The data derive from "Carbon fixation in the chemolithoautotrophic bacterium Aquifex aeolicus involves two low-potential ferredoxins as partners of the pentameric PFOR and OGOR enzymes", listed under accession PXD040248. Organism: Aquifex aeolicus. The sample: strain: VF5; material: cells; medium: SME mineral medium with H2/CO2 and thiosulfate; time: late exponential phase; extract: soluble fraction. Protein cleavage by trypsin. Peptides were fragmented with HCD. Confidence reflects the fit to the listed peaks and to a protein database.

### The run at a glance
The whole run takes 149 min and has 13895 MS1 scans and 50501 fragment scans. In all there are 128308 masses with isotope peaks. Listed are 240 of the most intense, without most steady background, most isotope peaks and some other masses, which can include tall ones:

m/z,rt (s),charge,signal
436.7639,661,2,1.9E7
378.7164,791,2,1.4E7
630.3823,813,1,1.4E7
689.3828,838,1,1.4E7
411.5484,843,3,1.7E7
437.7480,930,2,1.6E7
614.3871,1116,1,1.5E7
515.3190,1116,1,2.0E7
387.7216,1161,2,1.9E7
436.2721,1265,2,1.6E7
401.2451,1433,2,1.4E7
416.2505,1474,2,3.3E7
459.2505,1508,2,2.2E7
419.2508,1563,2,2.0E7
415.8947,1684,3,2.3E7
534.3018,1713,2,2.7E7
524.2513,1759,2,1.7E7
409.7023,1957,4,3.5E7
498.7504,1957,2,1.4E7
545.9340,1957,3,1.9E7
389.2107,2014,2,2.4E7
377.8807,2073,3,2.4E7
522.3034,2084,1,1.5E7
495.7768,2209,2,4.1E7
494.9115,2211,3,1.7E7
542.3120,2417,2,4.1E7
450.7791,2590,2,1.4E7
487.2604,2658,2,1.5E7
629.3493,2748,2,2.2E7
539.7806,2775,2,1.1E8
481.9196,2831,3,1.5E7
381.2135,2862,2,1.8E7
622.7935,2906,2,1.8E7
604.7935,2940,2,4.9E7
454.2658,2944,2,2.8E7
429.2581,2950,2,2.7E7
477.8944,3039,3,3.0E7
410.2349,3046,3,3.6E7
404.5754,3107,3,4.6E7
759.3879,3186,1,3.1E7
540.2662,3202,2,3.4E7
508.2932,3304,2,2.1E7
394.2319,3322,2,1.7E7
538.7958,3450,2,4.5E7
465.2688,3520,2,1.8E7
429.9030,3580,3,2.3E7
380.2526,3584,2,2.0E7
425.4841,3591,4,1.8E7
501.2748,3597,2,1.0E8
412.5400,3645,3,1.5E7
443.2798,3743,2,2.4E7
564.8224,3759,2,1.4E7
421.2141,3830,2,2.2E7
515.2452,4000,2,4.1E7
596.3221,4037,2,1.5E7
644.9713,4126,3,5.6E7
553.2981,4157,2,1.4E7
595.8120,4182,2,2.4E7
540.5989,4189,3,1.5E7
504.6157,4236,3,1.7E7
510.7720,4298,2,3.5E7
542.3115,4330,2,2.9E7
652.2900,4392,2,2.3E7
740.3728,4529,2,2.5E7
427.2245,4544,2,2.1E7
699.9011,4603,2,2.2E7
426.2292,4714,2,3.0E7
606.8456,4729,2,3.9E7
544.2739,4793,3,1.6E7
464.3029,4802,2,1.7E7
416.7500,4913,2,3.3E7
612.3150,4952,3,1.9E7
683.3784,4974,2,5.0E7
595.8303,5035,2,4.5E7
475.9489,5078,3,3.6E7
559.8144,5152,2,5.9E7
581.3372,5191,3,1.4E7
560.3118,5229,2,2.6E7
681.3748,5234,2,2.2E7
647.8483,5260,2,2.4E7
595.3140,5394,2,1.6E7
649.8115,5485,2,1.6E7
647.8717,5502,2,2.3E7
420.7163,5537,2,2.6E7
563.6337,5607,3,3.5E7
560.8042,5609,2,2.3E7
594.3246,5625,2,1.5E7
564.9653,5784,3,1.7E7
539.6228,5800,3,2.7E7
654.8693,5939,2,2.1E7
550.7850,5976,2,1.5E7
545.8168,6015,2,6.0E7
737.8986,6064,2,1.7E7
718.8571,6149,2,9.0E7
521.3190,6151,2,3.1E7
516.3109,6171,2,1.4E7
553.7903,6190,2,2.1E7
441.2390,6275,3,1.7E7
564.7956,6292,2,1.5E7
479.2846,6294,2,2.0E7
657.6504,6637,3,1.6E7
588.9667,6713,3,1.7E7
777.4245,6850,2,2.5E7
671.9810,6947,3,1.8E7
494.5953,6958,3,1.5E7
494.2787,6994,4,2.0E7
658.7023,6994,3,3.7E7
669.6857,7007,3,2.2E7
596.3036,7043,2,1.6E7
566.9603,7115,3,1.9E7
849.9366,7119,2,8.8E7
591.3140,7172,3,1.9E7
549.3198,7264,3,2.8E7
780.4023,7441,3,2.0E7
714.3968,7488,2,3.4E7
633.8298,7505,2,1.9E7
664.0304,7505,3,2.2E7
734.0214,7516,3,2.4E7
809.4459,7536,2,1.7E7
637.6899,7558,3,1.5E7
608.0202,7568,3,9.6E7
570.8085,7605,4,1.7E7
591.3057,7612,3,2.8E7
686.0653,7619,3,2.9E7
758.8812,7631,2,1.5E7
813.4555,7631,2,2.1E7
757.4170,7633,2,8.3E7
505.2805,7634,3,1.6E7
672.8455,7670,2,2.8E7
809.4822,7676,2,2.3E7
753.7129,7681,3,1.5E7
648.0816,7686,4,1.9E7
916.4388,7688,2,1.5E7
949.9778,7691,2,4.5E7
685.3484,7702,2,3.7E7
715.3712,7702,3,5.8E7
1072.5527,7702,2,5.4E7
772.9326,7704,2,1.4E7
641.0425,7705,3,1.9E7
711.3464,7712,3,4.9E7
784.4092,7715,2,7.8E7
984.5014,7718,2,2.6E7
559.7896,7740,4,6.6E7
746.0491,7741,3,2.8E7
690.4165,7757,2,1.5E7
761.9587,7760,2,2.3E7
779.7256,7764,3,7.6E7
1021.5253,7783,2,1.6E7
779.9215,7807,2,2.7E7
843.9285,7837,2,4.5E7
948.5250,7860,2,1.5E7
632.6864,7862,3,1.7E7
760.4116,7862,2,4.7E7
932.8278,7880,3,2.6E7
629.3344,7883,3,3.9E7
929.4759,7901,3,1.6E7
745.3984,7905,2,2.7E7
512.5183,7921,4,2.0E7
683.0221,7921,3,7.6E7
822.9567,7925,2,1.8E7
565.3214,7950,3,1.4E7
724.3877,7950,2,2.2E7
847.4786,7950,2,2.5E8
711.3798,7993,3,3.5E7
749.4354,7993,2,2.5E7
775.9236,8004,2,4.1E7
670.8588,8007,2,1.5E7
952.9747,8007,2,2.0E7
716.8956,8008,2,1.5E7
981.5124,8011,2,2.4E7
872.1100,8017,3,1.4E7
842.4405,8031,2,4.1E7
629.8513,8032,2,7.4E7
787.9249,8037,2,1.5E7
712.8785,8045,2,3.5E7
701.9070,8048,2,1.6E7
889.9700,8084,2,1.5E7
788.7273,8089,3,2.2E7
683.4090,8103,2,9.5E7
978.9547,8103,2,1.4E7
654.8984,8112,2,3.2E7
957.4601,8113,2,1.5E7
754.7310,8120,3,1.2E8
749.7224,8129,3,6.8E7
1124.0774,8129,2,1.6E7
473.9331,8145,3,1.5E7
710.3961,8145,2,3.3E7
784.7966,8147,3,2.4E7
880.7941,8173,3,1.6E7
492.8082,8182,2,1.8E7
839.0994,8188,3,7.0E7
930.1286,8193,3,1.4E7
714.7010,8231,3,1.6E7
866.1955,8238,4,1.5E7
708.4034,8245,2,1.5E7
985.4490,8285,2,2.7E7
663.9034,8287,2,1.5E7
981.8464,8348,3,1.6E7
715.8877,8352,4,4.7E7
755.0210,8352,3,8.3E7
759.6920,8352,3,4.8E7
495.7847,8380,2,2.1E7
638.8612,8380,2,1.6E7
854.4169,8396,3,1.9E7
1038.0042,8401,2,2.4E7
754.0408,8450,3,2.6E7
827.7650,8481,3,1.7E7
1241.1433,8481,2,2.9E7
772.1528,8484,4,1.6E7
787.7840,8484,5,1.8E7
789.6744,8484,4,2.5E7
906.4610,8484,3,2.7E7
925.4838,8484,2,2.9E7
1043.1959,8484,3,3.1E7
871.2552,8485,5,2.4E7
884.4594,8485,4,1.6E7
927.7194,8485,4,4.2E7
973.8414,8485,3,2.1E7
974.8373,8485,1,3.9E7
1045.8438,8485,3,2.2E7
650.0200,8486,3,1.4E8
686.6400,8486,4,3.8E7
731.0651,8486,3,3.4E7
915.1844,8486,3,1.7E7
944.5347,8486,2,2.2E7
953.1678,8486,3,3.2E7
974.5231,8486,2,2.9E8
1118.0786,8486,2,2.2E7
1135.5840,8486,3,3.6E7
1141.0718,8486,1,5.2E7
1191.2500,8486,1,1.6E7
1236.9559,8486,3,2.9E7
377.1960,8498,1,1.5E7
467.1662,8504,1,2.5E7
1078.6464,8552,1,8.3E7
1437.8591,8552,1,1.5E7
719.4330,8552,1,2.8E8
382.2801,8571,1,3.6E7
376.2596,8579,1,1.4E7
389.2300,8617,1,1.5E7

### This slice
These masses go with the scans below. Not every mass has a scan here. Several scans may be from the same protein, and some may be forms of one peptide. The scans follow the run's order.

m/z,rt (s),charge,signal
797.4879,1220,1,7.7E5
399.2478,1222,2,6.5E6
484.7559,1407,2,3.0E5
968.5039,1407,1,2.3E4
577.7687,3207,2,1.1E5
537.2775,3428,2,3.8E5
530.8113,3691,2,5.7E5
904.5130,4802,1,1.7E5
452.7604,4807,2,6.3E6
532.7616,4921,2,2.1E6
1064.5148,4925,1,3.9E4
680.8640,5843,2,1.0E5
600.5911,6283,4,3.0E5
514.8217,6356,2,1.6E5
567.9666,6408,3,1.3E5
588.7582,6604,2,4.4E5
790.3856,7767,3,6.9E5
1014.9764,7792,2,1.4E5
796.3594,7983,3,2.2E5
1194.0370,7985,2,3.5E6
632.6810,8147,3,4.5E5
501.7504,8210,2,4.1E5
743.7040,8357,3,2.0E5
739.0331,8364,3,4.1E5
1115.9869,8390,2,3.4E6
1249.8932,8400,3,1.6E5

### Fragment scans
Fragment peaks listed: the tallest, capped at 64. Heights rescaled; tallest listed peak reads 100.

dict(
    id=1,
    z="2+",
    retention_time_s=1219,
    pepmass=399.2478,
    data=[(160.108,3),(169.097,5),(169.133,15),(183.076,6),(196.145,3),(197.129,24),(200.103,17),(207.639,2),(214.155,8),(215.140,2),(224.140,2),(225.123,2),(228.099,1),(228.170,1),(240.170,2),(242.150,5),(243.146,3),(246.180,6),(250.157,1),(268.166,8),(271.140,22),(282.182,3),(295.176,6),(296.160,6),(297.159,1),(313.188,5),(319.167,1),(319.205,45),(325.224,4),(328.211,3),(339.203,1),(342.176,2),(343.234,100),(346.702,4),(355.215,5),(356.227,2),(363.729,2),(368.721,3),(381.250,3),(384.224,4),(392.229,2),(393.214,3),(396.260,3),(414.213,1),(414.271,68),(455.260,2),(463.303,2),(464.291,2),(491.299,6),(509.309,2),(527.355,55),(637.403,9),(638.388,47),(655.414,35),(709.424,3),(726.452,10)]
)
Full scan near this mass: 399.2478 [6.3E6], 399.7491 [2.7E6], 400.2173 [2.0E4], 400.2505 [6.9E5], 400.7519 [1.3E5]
Likeliest peptide: AAQIAPVK
P(correct): 0.99
From: N(4)-bis(aminopropyl)spermidine synthase (bpsA, O67635)
Assigned peaks: 246.180 = y2 | 343.234 = y3 | 414.271 = y4 | 207.639 = y4 2+ | 527.355 = y5 | 655.414 = y6 | 328.211 = y6 2+ | 726.452 = y7 | 363.729 = y7 2+ | 271.140 = b3 | 384.224 = b4 | 455.260 = b5 | 228.170 = y2-H2O | 325.224 = y3-H2O | 396.260 = y4-H2O | 638.388 = y6-NH3 | 709.424 = y7-NH3 | 355.215 = y7-NH3 2+ | 243.146 = a3 | 356.227 = a4 | 169.097 = internal-AP | 169.133 = internal-PV-CO | 197.129 = internal-PV | 200.103 = internal-AQ | 214.155 = internal-QI-CO | 242.150 = internal-QI | 268.166 = internal-APV | 282.182 = internal-IAP | 313.188 = internal-AQI | 381.250 = internal-IAPV

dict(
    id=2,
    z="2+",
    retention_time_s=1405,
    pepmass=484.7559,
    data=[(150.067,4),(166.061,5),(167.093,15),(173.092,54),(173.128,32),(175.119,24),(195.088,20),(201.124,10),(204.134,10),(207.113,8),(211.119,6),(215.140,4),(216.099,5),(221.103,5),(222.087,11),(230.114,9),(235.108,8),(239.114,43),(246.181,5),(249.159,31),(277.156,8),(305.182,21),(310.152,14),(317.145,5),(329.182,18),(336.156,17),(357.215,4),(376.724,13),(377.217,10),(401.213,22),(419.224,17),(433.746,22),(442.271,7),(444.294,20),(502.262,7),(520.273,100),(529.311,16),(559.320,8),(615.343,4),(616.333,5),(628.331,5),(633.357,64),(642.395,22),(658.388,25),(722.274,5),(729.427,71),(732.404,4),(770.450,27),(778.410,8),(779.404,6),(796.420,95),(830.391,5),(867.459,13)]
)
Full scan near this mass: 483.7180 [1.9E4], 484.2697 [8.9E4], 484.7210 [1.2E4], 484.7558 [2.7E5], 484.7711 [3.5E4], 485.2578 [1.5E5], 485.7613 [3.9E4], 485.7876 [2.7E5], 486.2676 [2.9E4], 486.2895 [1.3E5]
Likeliest peptide: TAYITNTGK
P(correct): 0.99
From: PPM-type phosphatase domain-containing protein (aq_933, O67075)
Assigned peaks: 204.134 = y2 | 305.182 = y3 | 419.224 = y4 | 520.273 = y5 | 633.357 = y6 | 796.420 = y7 | 867.459 = y8 | 173.092 = b2 | 336.156 = b3 | 401.213 = y4-H2O | 502.262 = y5-H2O | 615.343 = y6-H2O | 616.333 = y6-NH3 | 778.410 = y7-H2O | 207.113 = internal-AY-CO | 215.140 = internal-IT | 216.099 = internal-TN | 235.108 = internal-AY | 249.159 = internal-YI-CO | 277.156 = internal-YI | 317.145 = internal-TNT | 329.182 = internal-ITN
Further peaks fit a co-eluting peptide: THAVDVAVR, charge 2, m/z 484.27; its peaks: 175.119 = y1 | 239.114 = b2 | 310.152 = b3 | 444.294 = y4 | 559.320 = y5 | 658.388 = y6 | 729.427 = y7

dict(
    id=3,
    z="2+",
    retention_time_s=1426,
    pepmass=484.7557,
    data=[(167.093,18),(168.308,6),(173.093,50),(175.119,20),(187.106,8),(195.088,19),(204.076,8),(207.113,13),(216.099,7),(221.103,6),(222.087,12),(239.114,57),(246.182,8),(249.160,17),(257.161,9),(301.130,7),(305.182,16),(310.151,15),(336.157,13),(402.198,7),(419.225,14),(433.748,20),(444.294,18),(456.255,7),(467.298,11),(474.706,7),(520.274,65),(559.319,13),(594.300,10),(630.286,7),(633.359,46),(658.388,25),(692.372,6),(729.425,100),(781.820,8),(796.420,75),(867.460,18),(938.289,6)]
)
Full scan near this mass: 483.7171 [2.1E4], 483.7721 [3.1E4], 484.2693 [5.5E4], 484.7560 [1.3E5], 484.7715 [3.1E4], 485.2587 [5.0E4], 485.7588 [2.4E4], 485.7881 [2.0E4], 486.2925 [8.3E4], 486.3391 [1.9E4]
The same precursor as scan 2 and at about the same time. The peaks in common include that scan's b2, b3, y3, y4, y5, y6, y7 and y8.
Likeliest peptide: TAYITNTGK
P(correct): 0.99
From: PPM-type phosphatase domain-containing protein (aq_933, O67075)
Assigned peaks: 305.182 = y3 | 419.225 = y4 | 520.274 = y5 | 633.359 = y6 | 796.420 = y7 | 867.460 = y8 | 173.093 = b2 | 336.157 = b3 | 187.106 = y2-NH3 | 402.198 = y4-NH3 | 216.099 = internal-TN
Further peaks fit a co-eluting peptide: THAVDVAVR, charge 2, m/z 484.27; its peaks: 175.119 = y1 | 239.114 = b2 | 310.151 = b3 | 444.294 = y4 | 559.319 = y5 | 658.388 = y6 | 729.425 = y7

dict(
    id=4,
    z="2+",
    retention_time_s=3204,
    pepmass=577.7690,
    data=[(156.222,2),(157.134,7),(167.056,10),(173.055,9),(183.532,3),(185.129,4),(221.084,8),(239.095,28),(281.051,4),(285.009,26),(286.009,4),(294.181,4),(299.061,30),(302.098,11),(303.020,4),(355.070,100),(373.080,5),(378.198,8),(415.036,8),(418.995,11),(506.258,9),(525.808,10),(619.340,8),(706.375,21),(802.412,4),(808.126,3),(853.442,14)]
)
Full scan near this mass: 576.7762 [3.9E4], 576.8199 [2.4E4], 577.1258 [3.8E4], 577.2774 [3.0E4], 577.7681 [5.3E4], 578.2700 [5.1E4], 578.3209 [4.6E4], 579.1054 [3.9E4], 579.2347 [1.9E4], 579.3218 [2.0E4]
Likeliest peptide: GDEFSLQGSSK
P(correct): 0.99
From: Uncharacterized protein aq_1439 (aq_1439, O67428)
Assigned peaks: 378.198 = y4 | 506.258 = y5 | 619.340 = y6 | 706.375 = y7 | 853.442 = y8 | 173.055 = b2 | 302.098 = b3

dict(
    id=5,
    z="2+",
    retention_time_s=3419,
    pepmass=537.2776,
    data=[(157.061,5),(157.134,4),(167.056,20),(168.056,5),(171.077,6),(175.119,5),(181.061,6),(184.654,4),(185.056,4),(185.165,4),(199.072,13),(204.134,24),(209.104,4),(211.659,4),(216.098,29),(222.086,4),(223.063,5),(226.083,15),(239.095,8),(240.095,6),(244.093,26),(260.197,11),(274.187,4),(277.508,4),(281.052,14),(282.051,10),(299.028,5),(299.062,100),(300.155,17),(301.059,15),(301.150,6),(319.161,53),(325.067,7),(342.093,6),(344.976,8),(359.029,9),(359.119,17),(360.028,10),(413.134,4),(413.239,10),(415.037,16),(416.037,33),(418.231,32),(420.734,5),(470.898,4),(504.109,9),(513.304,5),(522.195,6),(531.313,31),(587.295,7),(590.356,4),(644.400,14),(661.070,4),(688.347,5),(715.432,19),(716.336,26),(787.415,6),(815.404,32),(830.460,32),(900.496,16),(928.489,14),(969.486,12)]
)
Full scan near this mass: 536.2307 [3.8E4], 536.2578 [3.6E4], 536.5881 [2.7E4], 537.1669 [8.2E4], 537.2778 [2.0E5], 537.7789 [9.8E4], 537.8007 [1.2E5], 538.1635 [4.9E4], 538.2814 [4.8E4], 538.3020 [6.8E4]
Likeliest peptide: NEDALLVDGK
P(correct): 0.99
From: PPM-type phosphatase domain-containing protein (aq_933, O67075)
Assigned peaks: 204.134 = y2 | 319.161 = y3 | 418.231 = y4 | 531.313 = y5 | 644.400 = y6 | 715.432 = y7 | 830.460 = y8 | 244.093 = b2 | 359.119 = b3 | 301.150 = y3-H2O | 513.304 = y5-H2O | 226.083 = b2-H2O | 342.093 = b3-NH3 | 413.134 = b4-NH3 | 216.098 = a2 | 300.155 = internal-DAL | 413.239 = internal-DALL
Further peaks fit a co-eluting peptide: RGFPEEVIK, charge 2, m/z 537.80; its peaks: 260.197 = y2 | 587.295 = b5 | 716.336 = b6 | 815.404 = b7 | 928.489 = b8

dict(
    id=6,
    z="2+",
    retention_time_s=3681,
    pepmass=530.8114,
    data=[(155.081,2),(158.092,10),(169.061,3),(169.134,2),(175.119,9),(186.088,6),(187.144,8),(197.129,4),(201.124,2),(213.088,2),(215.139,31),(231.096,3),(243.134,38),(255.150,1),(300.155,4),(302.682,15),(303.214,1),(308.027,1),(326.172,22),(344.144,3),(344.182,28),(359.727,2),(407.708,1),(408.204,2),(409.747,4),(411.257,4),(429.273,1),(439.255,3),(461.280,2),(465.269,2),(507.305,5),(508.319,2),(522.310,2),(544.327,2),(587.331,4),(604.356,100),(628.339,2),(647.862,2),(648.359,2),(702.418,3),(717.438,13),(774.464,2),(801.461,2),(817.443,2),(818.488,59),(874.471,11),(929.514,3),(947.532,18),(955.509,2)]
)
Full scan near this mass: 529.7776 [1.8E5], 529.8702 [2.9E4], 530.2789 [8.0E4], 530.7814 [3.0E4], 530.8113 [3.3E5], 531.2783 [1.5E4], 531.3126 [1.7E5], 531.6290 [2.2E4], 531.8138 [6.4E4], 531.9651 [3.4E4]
Likeliest peptide: IETLPGFKR
P(correct): 0.99
From: N(4)-bis(aminopropyl)spermidine synthase (bpsA, O67635)
Assigned peaks: 175.119 = y1 | 303.214 = y2 | 507.305 = y4 | 604.356 = y5 | 302.682 = y5 2+ | 717.438 = y6 | 818.488 = y7 | 409.747 = y7 2+ | 947.532 = y8 | 243.134 = b2 | 344.182 = b3 | 158.092 = y1-NH3 | 587.331 = y5-NH3 | 801.461 = y7-NH3 | 929.514 = y8-H2O | 465.269 = y8-H2O 2+ | 326.172 = b3-H2O | 439.255 = b4-H2O | 215.139 = a2 | 155.081 = internal-PG | 213.088 = internal-ET-H2O | 231.096 = internal-ET

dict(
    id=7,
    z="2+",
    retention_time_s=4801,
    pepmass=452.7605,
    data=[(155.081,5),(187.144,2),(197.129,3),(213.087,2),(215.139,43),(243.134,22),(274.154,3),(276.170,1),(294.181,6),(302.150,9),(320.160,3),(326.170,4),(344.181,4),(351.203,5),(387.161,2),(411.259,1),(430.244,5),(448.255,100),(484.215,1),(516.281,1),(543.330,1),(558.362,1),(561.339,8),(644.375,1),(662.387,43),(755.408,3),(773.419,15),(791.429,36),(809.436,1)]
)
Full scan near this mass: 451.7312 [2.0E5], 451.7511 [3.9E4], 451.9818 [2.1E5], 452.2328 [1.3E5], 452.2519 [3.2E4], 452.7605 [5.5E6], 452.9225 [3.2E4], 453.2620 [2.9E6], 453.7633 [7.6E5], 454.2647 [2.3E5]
Against scan 6, this peptide measures about 156.10 Da lighter. Recurring here: that scan's b2 and b3. Moved by the same mass: that scan's y4 to 351.203 (y3 here), y5 to 448.255 (y4 here), y6 to 561.339 (y5 here), y7 to 662.387 (y6 here), y8 to 791.429 (y7 here).
Likeliest peptide: IETLPGFK
P(correct): 0.99
From: N(4)-bis(aminopropyl)spermidine synthase (bpsA, O67635)
Assigned peaks: 294.181 = y2 | 351.203 = y3 | 448.255 = y4 | 561.339 = y5 | 662.387 = y6 | 791.429 = y7 | 243.134 = b2 | 344.181 = b3 | 276.170 = y2-H2O | 430.244 = y4-H2O | 644.375 = y6-H2O | 773.419 = y7-H2O | 326.170 = b3-H2O | 215.139 = a2 | 155.081 = internal-PG | 302.150 = internal-PGF

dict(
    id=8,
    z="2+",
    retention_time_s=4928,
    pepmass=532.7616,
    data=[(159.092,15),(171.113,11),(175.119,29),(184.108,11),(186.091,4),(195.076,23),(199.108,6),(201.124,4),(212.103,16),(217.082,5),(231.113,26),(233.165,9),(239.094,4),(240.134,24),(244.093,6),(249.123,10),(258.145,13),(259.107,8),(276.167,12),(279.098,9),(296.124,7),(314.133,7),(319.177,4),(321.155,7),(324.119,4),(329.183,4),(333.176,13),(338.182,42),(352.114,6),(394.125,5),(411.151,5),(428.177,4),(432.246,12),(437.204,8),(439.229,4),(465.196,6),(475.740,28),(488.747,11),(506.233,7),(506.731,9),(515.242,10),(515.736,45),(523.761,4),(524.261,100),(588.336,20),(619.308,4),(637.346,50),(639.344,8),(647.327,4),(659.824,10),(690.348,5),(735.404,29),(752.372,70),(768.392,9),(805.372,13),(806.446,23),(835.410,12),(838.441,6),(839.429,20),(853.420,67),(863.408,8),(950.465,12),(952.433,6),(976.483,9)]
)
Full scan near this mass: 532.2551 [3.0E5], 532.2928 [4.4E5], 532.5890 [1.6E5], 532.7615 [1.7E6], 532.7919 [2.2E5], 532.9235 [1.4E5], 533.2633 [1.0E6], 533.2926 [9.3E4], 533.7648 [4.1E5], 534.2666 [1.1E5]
Likeliest peptide: NPTDIWYR
P(correct): 0.99
From: N(4)-bis(aminopropyl)spermidine synthase (bpsA, O67635)
Assigned peaks: 175.119 = y1 | 338.182 = y2 | 524.261 = y3 | 637.346 = y4 | 319.177 = y4 2+ | 752.372 = y5 | 853.420 = y6 | 950.465 = y7 | 475.740 = y7 2+ | 212.103 = b2 | 428.177 = b4 | 321.155 = y2-NH3 | 835.410 = y6-H2O | 195.076 = b2-NH3 | 296.124 = b3-NH3 | 411.151 = b4-NH3 | 184.108 = a2 | 523.761 = prec-H2O 2+ | 171.113 = internal-PT-CO | 199.108 = internal-PT | 217.082 = internal-TD | 314.133 = internal-PTD | 159.092 = imm. W
Further peaks fit a co-eluting peptide: EFGGEVHAEISYTR, charge 3, m/z 532.26; its peaks: 276.167 = y2 | 439.229 = y3 | 639.344 = y5 | 768.392 = y6 | 839.429 = y7 | 976.483 = y8

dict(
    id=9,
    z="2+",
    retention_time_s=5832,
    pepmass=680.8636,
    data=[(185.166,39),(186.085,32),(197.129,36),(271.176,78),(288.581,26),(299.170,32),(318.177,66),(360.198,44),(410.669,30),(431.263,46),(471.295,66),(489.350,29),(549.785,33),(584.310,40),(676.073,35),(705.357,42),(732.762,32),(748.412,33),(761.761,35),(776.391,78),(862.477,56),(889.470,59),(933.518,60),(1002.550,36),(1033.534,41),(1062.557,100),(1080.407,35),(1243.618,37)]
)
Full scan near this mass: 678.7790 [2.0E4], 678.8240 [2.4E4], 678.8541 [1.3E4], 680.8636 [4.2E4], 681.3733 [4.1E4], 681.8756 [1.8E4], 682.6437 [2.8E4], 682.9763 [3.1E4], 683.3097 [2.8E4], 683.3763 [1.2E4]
Likeliest peptide: AGGLEANGLFIGNK
P(correct): 0.90
From: Uncharacterized protein aq_1439 (aq_1439, O67428)
Assigned peaks: 318.177 = y3 | 431.263 = y4 | 862.477 = y8 | 933.518 = y9 | 1062.557 = y10 | 186.085 = b3 | 299.170 = b4 | 271.176 = a4
Further peaks fit a co-eluting peptide: LVM[Oxidation]ILANTDSIR, charge 2, m/z 681.38; its peaks: 705.357 = y6 | 776.391 = y7 | 889.470 = y8 | 1002.550 = y9

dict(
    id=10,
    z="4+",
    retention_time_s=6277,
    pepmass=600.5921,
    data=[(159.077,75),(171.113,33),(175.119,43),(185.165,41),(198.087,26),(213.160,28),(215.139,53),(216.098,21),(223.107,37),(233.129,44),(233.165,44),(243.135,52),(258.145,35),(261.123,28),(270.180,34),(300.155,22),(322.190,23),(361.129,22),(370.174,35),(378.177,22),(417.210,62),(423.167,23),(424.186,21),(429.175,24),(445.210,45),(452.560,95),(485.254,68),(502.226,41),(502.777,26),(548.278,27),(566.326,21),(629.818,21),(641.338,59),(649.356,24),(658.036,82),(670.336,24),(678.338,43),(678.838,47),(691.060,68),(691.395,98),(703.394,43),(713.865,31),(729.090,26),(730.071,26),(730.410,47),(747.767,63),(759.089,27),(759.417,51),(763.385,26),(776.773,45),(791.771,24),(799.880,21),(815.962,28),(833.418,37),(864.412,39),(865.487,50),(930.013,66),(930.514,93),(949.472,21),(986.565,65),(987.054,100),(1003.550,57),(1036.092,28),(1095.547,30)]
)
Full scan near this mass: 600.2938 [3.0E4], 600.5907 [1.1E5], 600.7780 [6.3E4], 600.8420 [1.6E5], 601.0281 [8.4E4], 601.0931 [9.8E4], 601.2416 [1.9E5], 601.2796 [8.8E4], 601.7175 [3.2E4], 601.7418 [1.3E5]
Likeliest peptide: ASGLVLEVLKEEKPEKPEYIK
P(correct): 0.99
From: PPM-type phosphatase domain-containing protein (aq_933, O67075)
Assigned peaks: 649.356 = y5 | 1003.550 = y8 | 566.326 = y9 2+ | 759.417 = y12 2+ | 815.962 = y13 2+ | 865.487 = y14 2+ | 930.013 = y15 2+ | 986.565 = y16 2+ | 658.036 = y16 3+ | 1036.092 = y17 2+ | 691.060 = y17 3+ | 747.767 = y19 3+ | 776.773 = y20 3+ | 159.077 = b2 | 216.098 = b3 | 198.087 = b3-H2O | 258.145 = internal-SGL | 270.180 = internal-GLV | 691.395 = y17 3+ M+1 | 930.514 = y15 2+ M+1

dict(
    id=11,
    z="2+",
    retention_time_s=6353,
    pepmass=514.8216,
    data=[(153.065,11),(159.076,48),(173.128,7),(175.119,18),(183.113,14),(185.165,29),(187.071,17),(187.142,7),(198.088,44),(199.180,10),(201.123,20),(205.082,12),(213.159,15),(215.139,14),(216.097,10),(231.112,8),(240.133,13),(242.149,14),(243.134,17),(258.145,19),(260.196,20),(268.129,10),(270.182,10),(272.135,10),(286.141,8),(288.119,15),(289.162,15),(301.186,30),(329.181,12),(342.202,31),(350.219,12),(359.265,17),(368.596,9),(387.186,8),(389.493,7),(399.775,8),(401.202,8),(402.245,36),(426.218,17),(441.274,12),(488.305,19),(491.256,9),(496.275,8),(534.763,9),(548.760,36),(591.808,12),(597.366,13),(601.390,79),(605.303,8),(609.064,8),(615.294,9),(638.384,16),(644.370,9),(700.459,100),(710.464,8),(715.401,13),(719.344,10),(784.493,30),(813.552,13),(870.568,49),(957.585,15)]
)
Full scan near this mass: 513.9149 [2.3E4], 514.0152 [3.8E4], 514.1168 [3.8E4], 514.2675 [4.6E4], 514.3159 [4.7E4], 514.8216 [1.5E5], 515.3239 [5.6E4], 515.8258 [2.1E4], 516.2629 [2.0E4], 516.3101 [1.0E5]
Likeliest peptide: ASGLVLEVLK
P(correct): 0.99
From: PPM-type phosphatase domain-containing protein (aq_933, O67075)
Assigned peaks: 260.196 = y2 | 359.265 = y3 | 488.305 = y4 | 601.390 = y5 | 700.459 = y6 | 813.552 = y7 | 870.568 = y8 | 957.585 = y9 | 159.076 = b2 | 216.097 = b3 | 329.181 = b4 | 198.088 = b3-H2O | 301.186 = a4 | 240.133 = internal-SGL-H2O | 258.145 = internal-SGL | 270.182 = internal-GLV | 342.202 = internal-VLE

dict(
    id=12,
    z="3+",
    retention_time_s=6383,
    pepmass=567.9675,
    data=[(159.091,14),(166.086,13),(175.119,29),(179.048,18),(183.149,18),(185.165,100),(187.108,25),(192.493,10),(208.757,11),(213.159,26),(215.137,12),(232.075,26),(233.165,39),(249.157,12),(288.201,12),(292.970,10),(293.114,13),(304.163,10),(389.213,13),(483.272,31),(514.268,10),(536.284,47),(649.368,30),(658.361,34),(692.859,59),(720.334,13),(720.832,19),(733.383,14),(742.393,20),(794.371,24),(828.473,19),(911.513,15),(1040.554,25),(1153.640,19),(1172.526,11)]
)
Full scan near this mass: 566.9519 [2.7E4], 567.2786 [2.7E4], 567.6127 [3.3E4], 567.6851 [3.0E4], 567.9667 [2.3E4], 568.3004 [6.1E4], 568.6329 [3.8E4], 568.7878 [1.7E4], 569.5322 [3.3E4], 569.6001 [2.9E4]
Likeliest peptide: no confident match

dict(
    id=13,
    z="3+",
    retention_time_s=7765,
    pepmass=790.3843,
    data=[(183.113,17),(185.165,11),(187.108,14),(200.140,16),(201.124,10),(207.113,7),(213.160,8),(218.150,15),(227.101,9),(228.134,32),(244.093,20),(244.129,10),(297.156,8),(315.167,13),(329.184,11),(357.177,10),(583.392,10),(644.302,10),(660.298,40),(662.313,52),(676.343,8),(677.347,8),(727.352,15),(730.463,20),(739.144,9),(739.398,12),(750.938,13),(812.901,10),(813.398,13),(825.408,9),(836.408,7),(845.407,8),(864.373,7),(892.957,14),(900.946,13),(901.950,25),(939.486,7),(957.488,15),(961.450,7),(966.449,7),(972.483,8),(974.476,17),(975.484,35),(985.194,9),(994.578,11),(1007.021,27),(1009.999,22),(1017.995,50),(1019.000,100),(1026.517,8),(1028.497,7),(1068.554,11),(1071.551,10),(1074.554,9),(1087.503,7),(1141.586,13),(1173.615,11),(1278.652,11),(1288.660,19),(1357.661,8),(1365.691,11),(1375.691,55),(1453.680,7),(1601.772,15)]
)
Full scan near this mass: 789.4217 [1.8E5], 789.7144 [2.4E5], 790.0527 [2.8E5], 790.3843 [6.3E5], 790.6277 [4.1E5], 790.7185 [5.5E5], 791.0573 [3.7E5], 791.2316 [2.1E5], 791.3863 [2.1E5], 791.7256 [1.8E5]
Likeliest peptide: unassigned

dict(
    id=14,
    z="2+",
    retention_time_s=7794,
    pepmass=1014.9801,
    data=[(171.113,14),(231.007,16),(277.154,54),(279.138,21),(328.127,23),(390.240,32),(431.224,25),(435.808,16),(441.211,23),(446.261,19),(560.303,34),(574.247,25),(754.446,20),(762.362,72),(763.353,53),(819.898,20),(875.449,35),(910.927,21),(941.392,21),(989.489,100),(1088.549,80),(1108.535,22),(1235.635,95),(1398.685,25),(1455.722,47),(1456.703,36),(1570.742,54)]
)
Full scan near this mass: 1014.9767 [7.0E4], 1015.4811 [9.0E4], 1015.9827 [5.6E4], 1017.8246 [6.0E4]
Likeliest peptide: SGSGGLDGYFVNLSDNGELK
P(correct): 0.99
From: Uncharacterized protein aq_1439 (aq_1439, O67428)
Assigned peaks: 446.261 = y4 | 560.303 = y5 | 762.362 = y7 | 875.449 = y8 | 989.489 = y9 | 1088.549 = y10 | 1235.635 = y11 | 1398.685 = y12 | 1455.722 = y13 | 1570.742 = y14 | 574.247 = b7 | 941.392 = b10 | 328.127 = b5-H2O | 441.211 = b6-H2O | 171.113 = internal-GL

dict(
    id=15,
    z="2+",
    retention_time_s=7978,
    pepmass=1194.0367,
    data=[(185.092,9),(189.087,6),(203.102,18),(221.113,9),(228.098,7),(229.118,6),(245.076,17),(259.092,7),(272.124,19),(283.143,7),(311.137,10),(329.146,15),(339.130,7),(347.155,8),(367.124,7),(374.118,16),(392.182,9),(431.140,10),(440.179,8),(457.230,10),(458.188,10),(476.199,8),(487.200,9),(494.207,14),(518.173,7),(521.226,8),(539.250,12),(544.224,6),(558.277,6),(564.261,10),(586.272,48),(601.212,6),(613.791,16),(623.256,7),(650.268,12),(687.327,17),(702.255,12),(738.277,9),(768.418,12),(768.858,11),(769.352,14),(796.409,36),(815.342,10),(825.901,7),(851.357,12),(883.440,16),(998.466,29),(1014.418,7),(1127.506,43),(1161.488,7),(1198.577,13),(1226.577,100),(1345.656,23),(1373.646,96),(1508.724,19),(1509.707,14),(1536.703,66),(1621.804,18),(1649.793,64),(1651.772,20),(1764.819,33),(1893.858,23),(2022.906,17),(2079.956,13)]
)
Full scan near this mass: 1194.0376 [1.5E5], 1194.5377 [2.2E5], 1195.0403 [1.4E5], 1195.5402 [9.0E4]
Likeliest peptide: RWNEPISDEVFYLDEEGSTT
P(correct): 0.99
From: N(4)-bis(aminopropyl)spermidine synthase (bpsA, O67635)
Assigned peaks: 221.113 = y2 | 494.207 = y5 | 623.256 = y6 | 738.277 = y7 | 851.357 = y8 | 1014.418 = y9 | 1161.488 = y10 | 457.230 = b3 | 586.272 = b4 | 796.409 = b6 | 883.440 = b7 | 998.466 = b8 | 1127.506 = b9 | 1226.577 = b10 | 613.791 = b10 2+ | 1373.646 = b11 | 687.327 = b11 2+ | 1536.703 = b12 | 768.858 = b12 2+ | 1649.793 = b13 | 1764.819 = b14 | 1893.858 = b15 | 2022.906 = b16 | 203.102 = y2-H2O | 347.155 = y4-H2O | 476.199 = y5-H2O | 558.277 = a4 | 768.418 = a6 | 1198.577 = a10 | 1345.656 = a11 | 1621.804 = a13 | 189.087 = internal-ST | 229.118 = internal-EV | 245.076 = internal-DE | 259.092 = internal-EE | 283.143 = internal-FY-CO | 311.137 = internal-FY | 374.118 = internal-DEE | 392.182 = internal-YLD | 431.140 = internal-DEEG | 487.200 = internal-LDEE | 521.226 = internal-YLDE | 539.250 = internal-EVFY

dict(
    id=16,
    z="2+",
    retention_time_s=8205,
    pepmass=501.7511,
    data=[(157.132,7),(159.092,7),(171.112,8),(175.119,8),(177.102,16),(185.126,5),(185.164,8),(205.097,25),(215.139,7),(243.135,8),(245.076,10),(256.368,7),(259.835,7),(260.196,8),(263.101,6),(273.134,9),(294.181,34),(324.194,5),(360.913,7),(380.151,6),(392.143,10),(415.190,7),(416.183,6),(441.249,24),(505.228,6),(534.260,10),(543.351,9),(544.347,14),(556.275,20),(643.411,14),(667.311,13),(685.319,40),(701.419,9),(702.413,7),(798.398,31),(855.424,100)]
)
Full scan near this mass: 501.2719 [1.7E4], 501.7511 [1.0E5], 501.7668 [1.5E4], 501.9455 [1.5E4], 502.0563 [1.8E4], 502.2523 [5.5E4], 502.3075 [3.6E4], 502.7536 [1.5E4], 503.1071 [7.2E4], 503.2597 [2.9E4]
Likeliest peptide: FGLEDFFK
P(correct): 0.99
From: Uncharacterized protein aq_1439 (aq_1439, O67428)
Assigned peaks: 294.181 = y2 | 441.249 = y3 | 556.275 = y4 | 685.319 = y5 | 798.398 = y6 | 855.424 = y7 | 205.097 = b2 | 667.311 = y5-H2O | 177.102 = a2 | 171.112 = internal-GL | 215.139 = internal-LE-CO | 243.135 = internal-LE | 245.076 = internal-ED | 263.101 = internal-DF | 392.143 = internal-EDF | 505.228 = internal-LEDF

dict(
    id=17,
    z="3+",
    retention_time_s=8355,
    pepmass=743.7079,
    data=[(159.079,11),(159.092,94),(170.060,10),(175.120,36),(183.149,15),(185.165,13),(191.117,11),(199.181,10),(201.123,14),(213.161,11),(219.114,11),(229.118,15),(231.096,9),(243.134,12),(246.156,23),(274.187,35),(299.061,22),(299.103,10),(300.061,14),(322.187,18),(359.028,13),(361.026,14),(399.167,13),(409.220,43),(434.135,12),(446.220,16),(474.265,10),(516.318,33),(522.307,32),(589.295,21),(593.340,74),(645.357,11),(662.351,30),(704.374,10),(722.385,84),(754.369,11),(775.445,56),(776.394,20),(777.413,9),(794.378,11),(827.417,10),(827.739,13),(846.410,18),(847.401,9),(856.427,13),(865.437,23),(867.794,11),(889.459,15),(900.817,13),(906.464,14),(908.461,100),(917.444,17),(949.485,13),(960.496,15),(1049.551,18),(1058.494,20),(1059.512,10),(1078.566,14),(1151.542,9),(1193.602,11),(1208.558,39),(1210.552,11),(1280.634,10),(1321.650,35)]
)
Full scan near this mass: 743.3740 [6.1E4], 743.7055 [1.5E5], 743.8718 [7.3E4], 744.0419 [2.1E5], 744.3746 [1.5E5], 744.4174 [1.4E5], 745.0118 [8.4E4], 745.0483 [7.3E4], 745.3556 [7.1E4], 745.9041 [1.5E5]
Likeliest peptide: KGDTFLIC[Propionamide]SDGLWEALSFR
P(correct): 0.90
From: PPM-type phosphatase domain-containing protein (aq_933, O67075)
Assigned peaks: 175.120 = y1 | 322.187 = y2 | 409.220 = y3 | 522.307 = y4 | 593.340 = y5 | 722.385 = y6 | 908.461 = y7 | 1078.566 = y9 | 1193.602 = y10 | 1280.634 = y11 | 662.351 = b6 | 775.445 = b7 | 949.485 = b8 | 1151.542 = b10 | 1208.558 = b11 | 1321.650 = b12 | 754.369 = b13 2+ | 704.374 = y6-H2O | 446.220 = y7-NH3 2+ | 201.123 = internal-LS | 434.135 = internal-C[Propionamide]SDG | 159.092 = imm. W

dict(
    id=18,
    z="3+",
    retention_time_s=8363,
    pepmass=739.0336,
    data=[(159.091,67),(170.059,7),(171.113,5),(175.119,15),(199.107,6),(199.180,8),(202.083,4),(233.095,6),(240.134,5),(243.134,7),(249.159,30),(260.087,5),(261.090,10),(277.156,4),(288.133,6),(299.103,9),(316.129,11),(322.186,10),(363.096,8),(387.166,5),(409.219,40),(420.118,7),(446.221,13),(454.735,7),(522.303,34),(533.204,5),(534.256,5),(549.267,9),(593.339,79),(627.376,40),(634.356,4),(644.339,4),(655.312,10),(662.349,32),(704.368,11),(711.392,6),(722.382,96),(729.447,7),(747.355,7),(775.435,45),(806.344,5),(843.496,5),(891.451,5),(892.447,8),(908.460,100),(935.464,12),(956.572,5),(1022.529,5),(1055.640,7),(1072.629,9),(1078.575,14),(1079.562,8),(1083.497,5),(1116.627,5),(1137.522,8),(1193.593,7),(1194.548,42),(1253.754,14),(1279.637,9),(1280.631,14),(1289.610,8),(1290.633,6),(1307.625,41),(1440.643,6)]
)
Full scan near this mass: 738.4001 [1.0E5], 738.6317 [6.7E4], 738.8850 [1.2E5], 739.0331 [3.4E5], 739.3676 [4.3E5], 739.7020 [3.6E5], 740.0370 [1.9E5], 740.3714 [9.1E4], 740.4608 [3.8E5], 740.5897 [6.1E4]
Compared with scan 17, the neutral mass is about 14.02 Da lighter. Shared peaks include that scan's y3, y4, y5, y6, y7, y9, y10 and y11. Shifted by that mass, divided by the ion's charge: that scan's b8 to 935.464, b10 to 1137.522, b11 to 1194.548, b12 to 1307.625, b13 2+ to 747.355.
Likeliest peptide: KGDTFLIC[Carbamidomethyl]SDGLWEALSFR
P(correct): 0.99
From: PPM-type phosphatase domain-containing protein (aq_933, O67075)
Assigned peaks: 175.119 = y1 | 322.186 = y2 | 409.219 = y3 | 522.303 = y4 | 593.339 = y5 | 722.382 = y6 | 908.460 = y7 | 454.735 = y7 2+ | 1078.575 = y9 | 1193.593 = y10 | 1280.631 = y11 | 1440.643 = y12 | 549.267 = b5 | 662.349 = b6 | 775.435 = b7 | 935.464 = b8 | 1137.522 = b10 | 1194.548 = b11 | 1307.625 = b12 | 747.355 = b13 2+ | 704.368 = y6-H2O | 446.221 = y7-NH3 2+ | 644.339 = b6-H2O | 1289.610 = b12-H2O | 634.356 = a6 | 1279.637 = a12 | 171.113 = internal-GL | 260.087 = internal-SDG | 288.133 = internal-WE-CO | 316.129 = internal-WE | 363.096 = internal-C[Carbamidomethyl]SD | 387.166 = internal-WEA | 420.118 = internal-C[Carbamidomethyl]SDG | 159.091 = imm. W

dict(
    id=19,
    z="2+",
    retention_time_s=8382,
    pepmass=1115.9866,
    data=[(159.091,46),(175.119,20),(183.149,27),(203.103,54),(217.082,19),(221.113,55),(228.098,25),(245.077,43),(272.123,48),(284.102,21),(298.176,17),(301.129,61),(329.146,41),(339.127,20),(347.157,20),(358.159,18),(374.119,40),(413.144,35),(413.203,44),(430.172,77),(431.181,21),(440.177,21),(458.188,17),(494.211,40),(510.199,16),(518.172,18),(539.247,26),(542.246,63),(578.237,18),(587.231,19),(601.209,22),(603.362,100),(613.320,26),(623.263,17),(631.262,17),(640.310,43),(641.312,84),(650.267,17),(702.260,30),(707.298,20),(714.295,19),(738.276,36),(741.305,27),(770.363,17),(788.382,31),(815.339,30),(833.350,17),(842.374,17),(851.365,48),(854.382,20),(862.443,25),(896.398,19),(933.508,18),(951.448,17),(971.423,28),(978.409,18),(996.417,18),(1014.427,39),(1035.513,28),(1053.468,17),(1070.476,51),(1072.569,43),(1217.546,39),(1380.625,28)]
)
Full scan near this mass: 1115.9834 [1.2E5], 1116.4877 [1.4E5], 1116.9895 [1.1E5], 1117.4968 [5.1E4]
Compared with scan 15, the neutral mass is about 156.10 Da lighter. Recurring here: that scan's y2, y5, y6, y7, y8 and y9. Moved by the same mass: scan 15's b3 to 301.129 (b2 here), b4 to 430.172 (b3 here), b6 to 640.310 (b5 here), b8 to 842.374 (b7 here), b9 to 971.423 (b8 here).
Likeliest peptide: WNEPISDEVFYLDEEGSTT
P(correct): 0.99
From: N(4)-bis(aminopropyl)spermidine synthase (bpsA, O67635)
Assigned peaks: 221.113 = y2 | 494.211 = y5 | 623.263 = y6 | 738.276 = y7 | 851.365 = y8 | 1014.427 = y9 | 301.129 = b2 | 430.172 = b3 | 640.310 = b5 | 842.374 = b7 | 971.423 = b8 | 1070.476 = b9 | 1217.546 = b10 | 1380.625 = b11 | 203.103 = y2-H2O | 347.157 = y4-H2O | 833.350 = y8-H2O | 996.417 = y9-H2O | 284.102 = b2-NH3 | 413.144 = b3-NH3 | 510.199 = b4-NH3 | 1053.468 = b9-NH3 | 217.082 = internal-DE-CO | 245.077 = internal-DE | 298.176 = internal-PIS | 358.159 = internal-LDE | 374.119 = internal-DEE | 413.203 = internal-PISD | 431.181 = internal-SDEV | 539.247 = internal-EVFY | 542.246 = internal-PISDE | 641.312 = internal-PISDEV | 159.091 = imm. W

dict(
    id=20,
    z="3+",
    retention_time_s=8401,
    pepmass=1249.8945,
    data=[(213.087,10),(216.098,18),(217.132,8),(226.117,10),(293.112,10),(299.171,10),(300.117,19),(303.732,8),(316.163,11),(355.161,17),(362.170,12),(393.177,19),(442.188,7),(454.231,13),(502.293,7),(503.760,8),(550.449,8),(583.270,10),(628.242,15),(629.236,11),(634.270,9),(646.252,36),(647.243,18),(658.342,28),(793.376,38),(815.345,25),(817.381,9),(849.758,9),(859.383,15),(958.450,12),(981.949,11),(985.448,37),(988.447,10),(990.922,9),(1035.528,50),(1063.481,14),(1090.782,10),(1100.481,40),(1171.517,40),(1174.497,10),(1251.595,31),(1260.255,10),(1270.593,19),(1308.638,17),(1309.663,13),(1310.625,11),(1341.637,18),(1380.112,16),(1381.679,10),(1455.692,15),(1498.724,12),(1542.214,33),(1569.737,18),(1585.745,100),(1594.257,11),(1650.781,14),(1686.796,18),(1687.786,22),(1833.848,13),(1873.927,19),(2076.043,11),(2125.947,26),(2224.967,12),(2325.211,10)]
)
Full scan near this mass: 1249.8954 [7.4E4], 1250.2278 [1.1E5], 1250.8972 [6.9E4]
Likeliest peptide: ETSMNTPQVEEFEVYEFTPFAVADGLGGHAC[Carbamidomethyl]GEK picked at isotope +1
P(correct): 0.90
From: PPM-type phosphatase domain-containing protein (aq_933, O67075)
Assigned peaks: 815.345 = y8 | 985.448 = y10 | 1100.481 = y11 | 1171.517 = y12 | 1270.593 = y13 | 1341.637 = y14 | 1585.745 = y16 | 793.376 = y16 2+ | 1686.796 = y17 | 1833.848 = y18 | 981.949 = y19 2+ | 2125.947 = y20 | 1063.481 = y20 2+ | 1380.112 = y25 2+ | 1542.214 = y28 2+ | 988.447 = b9 | 213.087 = b2-H2O | 300.117 = b3-H2O | 646.252 = b6-H2O | 647.243 = b6-NH3 | 216.098 = internal-NT | 226.117 = internal-PQ | 293.112 = internal-YE | 316.163 = internal-PFA | 454.231 = internal-PQVE | 583.270 = internal-PQVEE | 1687.786 = y17 M+1

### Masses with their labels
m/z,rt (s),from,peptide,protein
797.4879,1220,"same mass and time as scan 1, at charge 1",AAQIAPVK,bpsA
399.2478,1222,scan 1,AAQIAPVK,bpsA
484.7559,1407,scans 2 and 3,TAYITNTGK,PPM-type phosphatase domain-containing protein (O67075)
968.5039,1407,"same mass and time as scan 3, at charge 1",TAYITNTGK,PPM-type phosphatase domain-containing protein (O67075)
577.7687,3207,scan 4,GDEFSLQGSSK,aq_1439
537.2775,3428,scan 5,NEDALLVDGK,PPM-type phosphatase domain-containing protein (O67075)
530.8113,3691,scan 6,IETLPGFKR,bpsA
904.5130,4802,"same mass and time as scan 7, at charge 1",IETLPGFK,bpsA
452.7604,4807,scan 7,IETLPGFK,bpsA
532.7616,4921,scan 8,NPTDIWYR,bpsA
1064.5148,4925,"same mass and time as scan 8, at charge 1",NPTDIWYR,bpsA
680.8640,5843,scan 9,AGGLEANGLFIGNK,aq_1439
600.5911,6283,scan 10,ASGLVLEVLKEEKPEKPEYIK,PPM-type phosphatase domain-containing protein (O67075)
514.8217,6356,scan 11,ASGLVLEVLK,PPM-type phosphatase domain-containing protein (O67075)
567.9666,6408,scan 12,no label,-
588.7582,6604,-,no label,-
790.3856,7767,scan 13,no label,-
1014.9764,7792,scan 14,SGSGGLDGYFVNLSDNGELK,aq_1439
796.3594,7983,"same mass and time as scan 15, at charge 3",RWNEPISDEVFYLDEEGSTT,bpsA
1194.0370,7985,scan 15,RWNEPISDEVFYLDEEGSTT,bpsA
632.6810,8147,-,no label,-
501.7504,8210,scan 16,FGLEDFFK,aq_1439
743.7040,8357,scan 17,KGDTFLIC[Propionamide]SDGLWEALSFR,PPM-type phosphatase domain-containing protein (O67075)
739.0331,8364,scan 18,KGDTFLIC[Carbamidomethyl]SDGLWEALSFR,PPM-type phosphatase domain-containing protein (O67075)
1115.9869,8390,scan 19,WNEPISDEVFYLDEEGSTT,bpsA
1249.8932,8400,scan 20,ETSMNTPQVEEFEVYEFTPFAVADGLGGHAC[Carbamidomethyl]GEK picked at isotope +1,PPM-type phosphatase domain-containing protein (O67075)

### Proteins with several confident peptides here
- Scans 1, 6, 7, 8, 15 and 19: 6 peptides of N(4)-bis(aminopropyl)spermidine synthase (bpsA, O67635). These scans cover residues 306-313, 315-322 and 328-355 of its 355 residues.
- Scans 2, 3, 5, 10, 11, 17, 18 and 20: 6 peptides of PPM-type phosphatase domain-containing protein (aq_933, O67075). These scans cover residues 5-13, 18-27, 31-85 and 197-215 of its 253 residues.
- Scans 4, 9, 14 and 16: 4 peptides of Uncharacterized protein aq_1439 (aq_1439, O67428). These scans cover residues 126-136, 456-475, 480-493 and 586-593 of its 617 residues.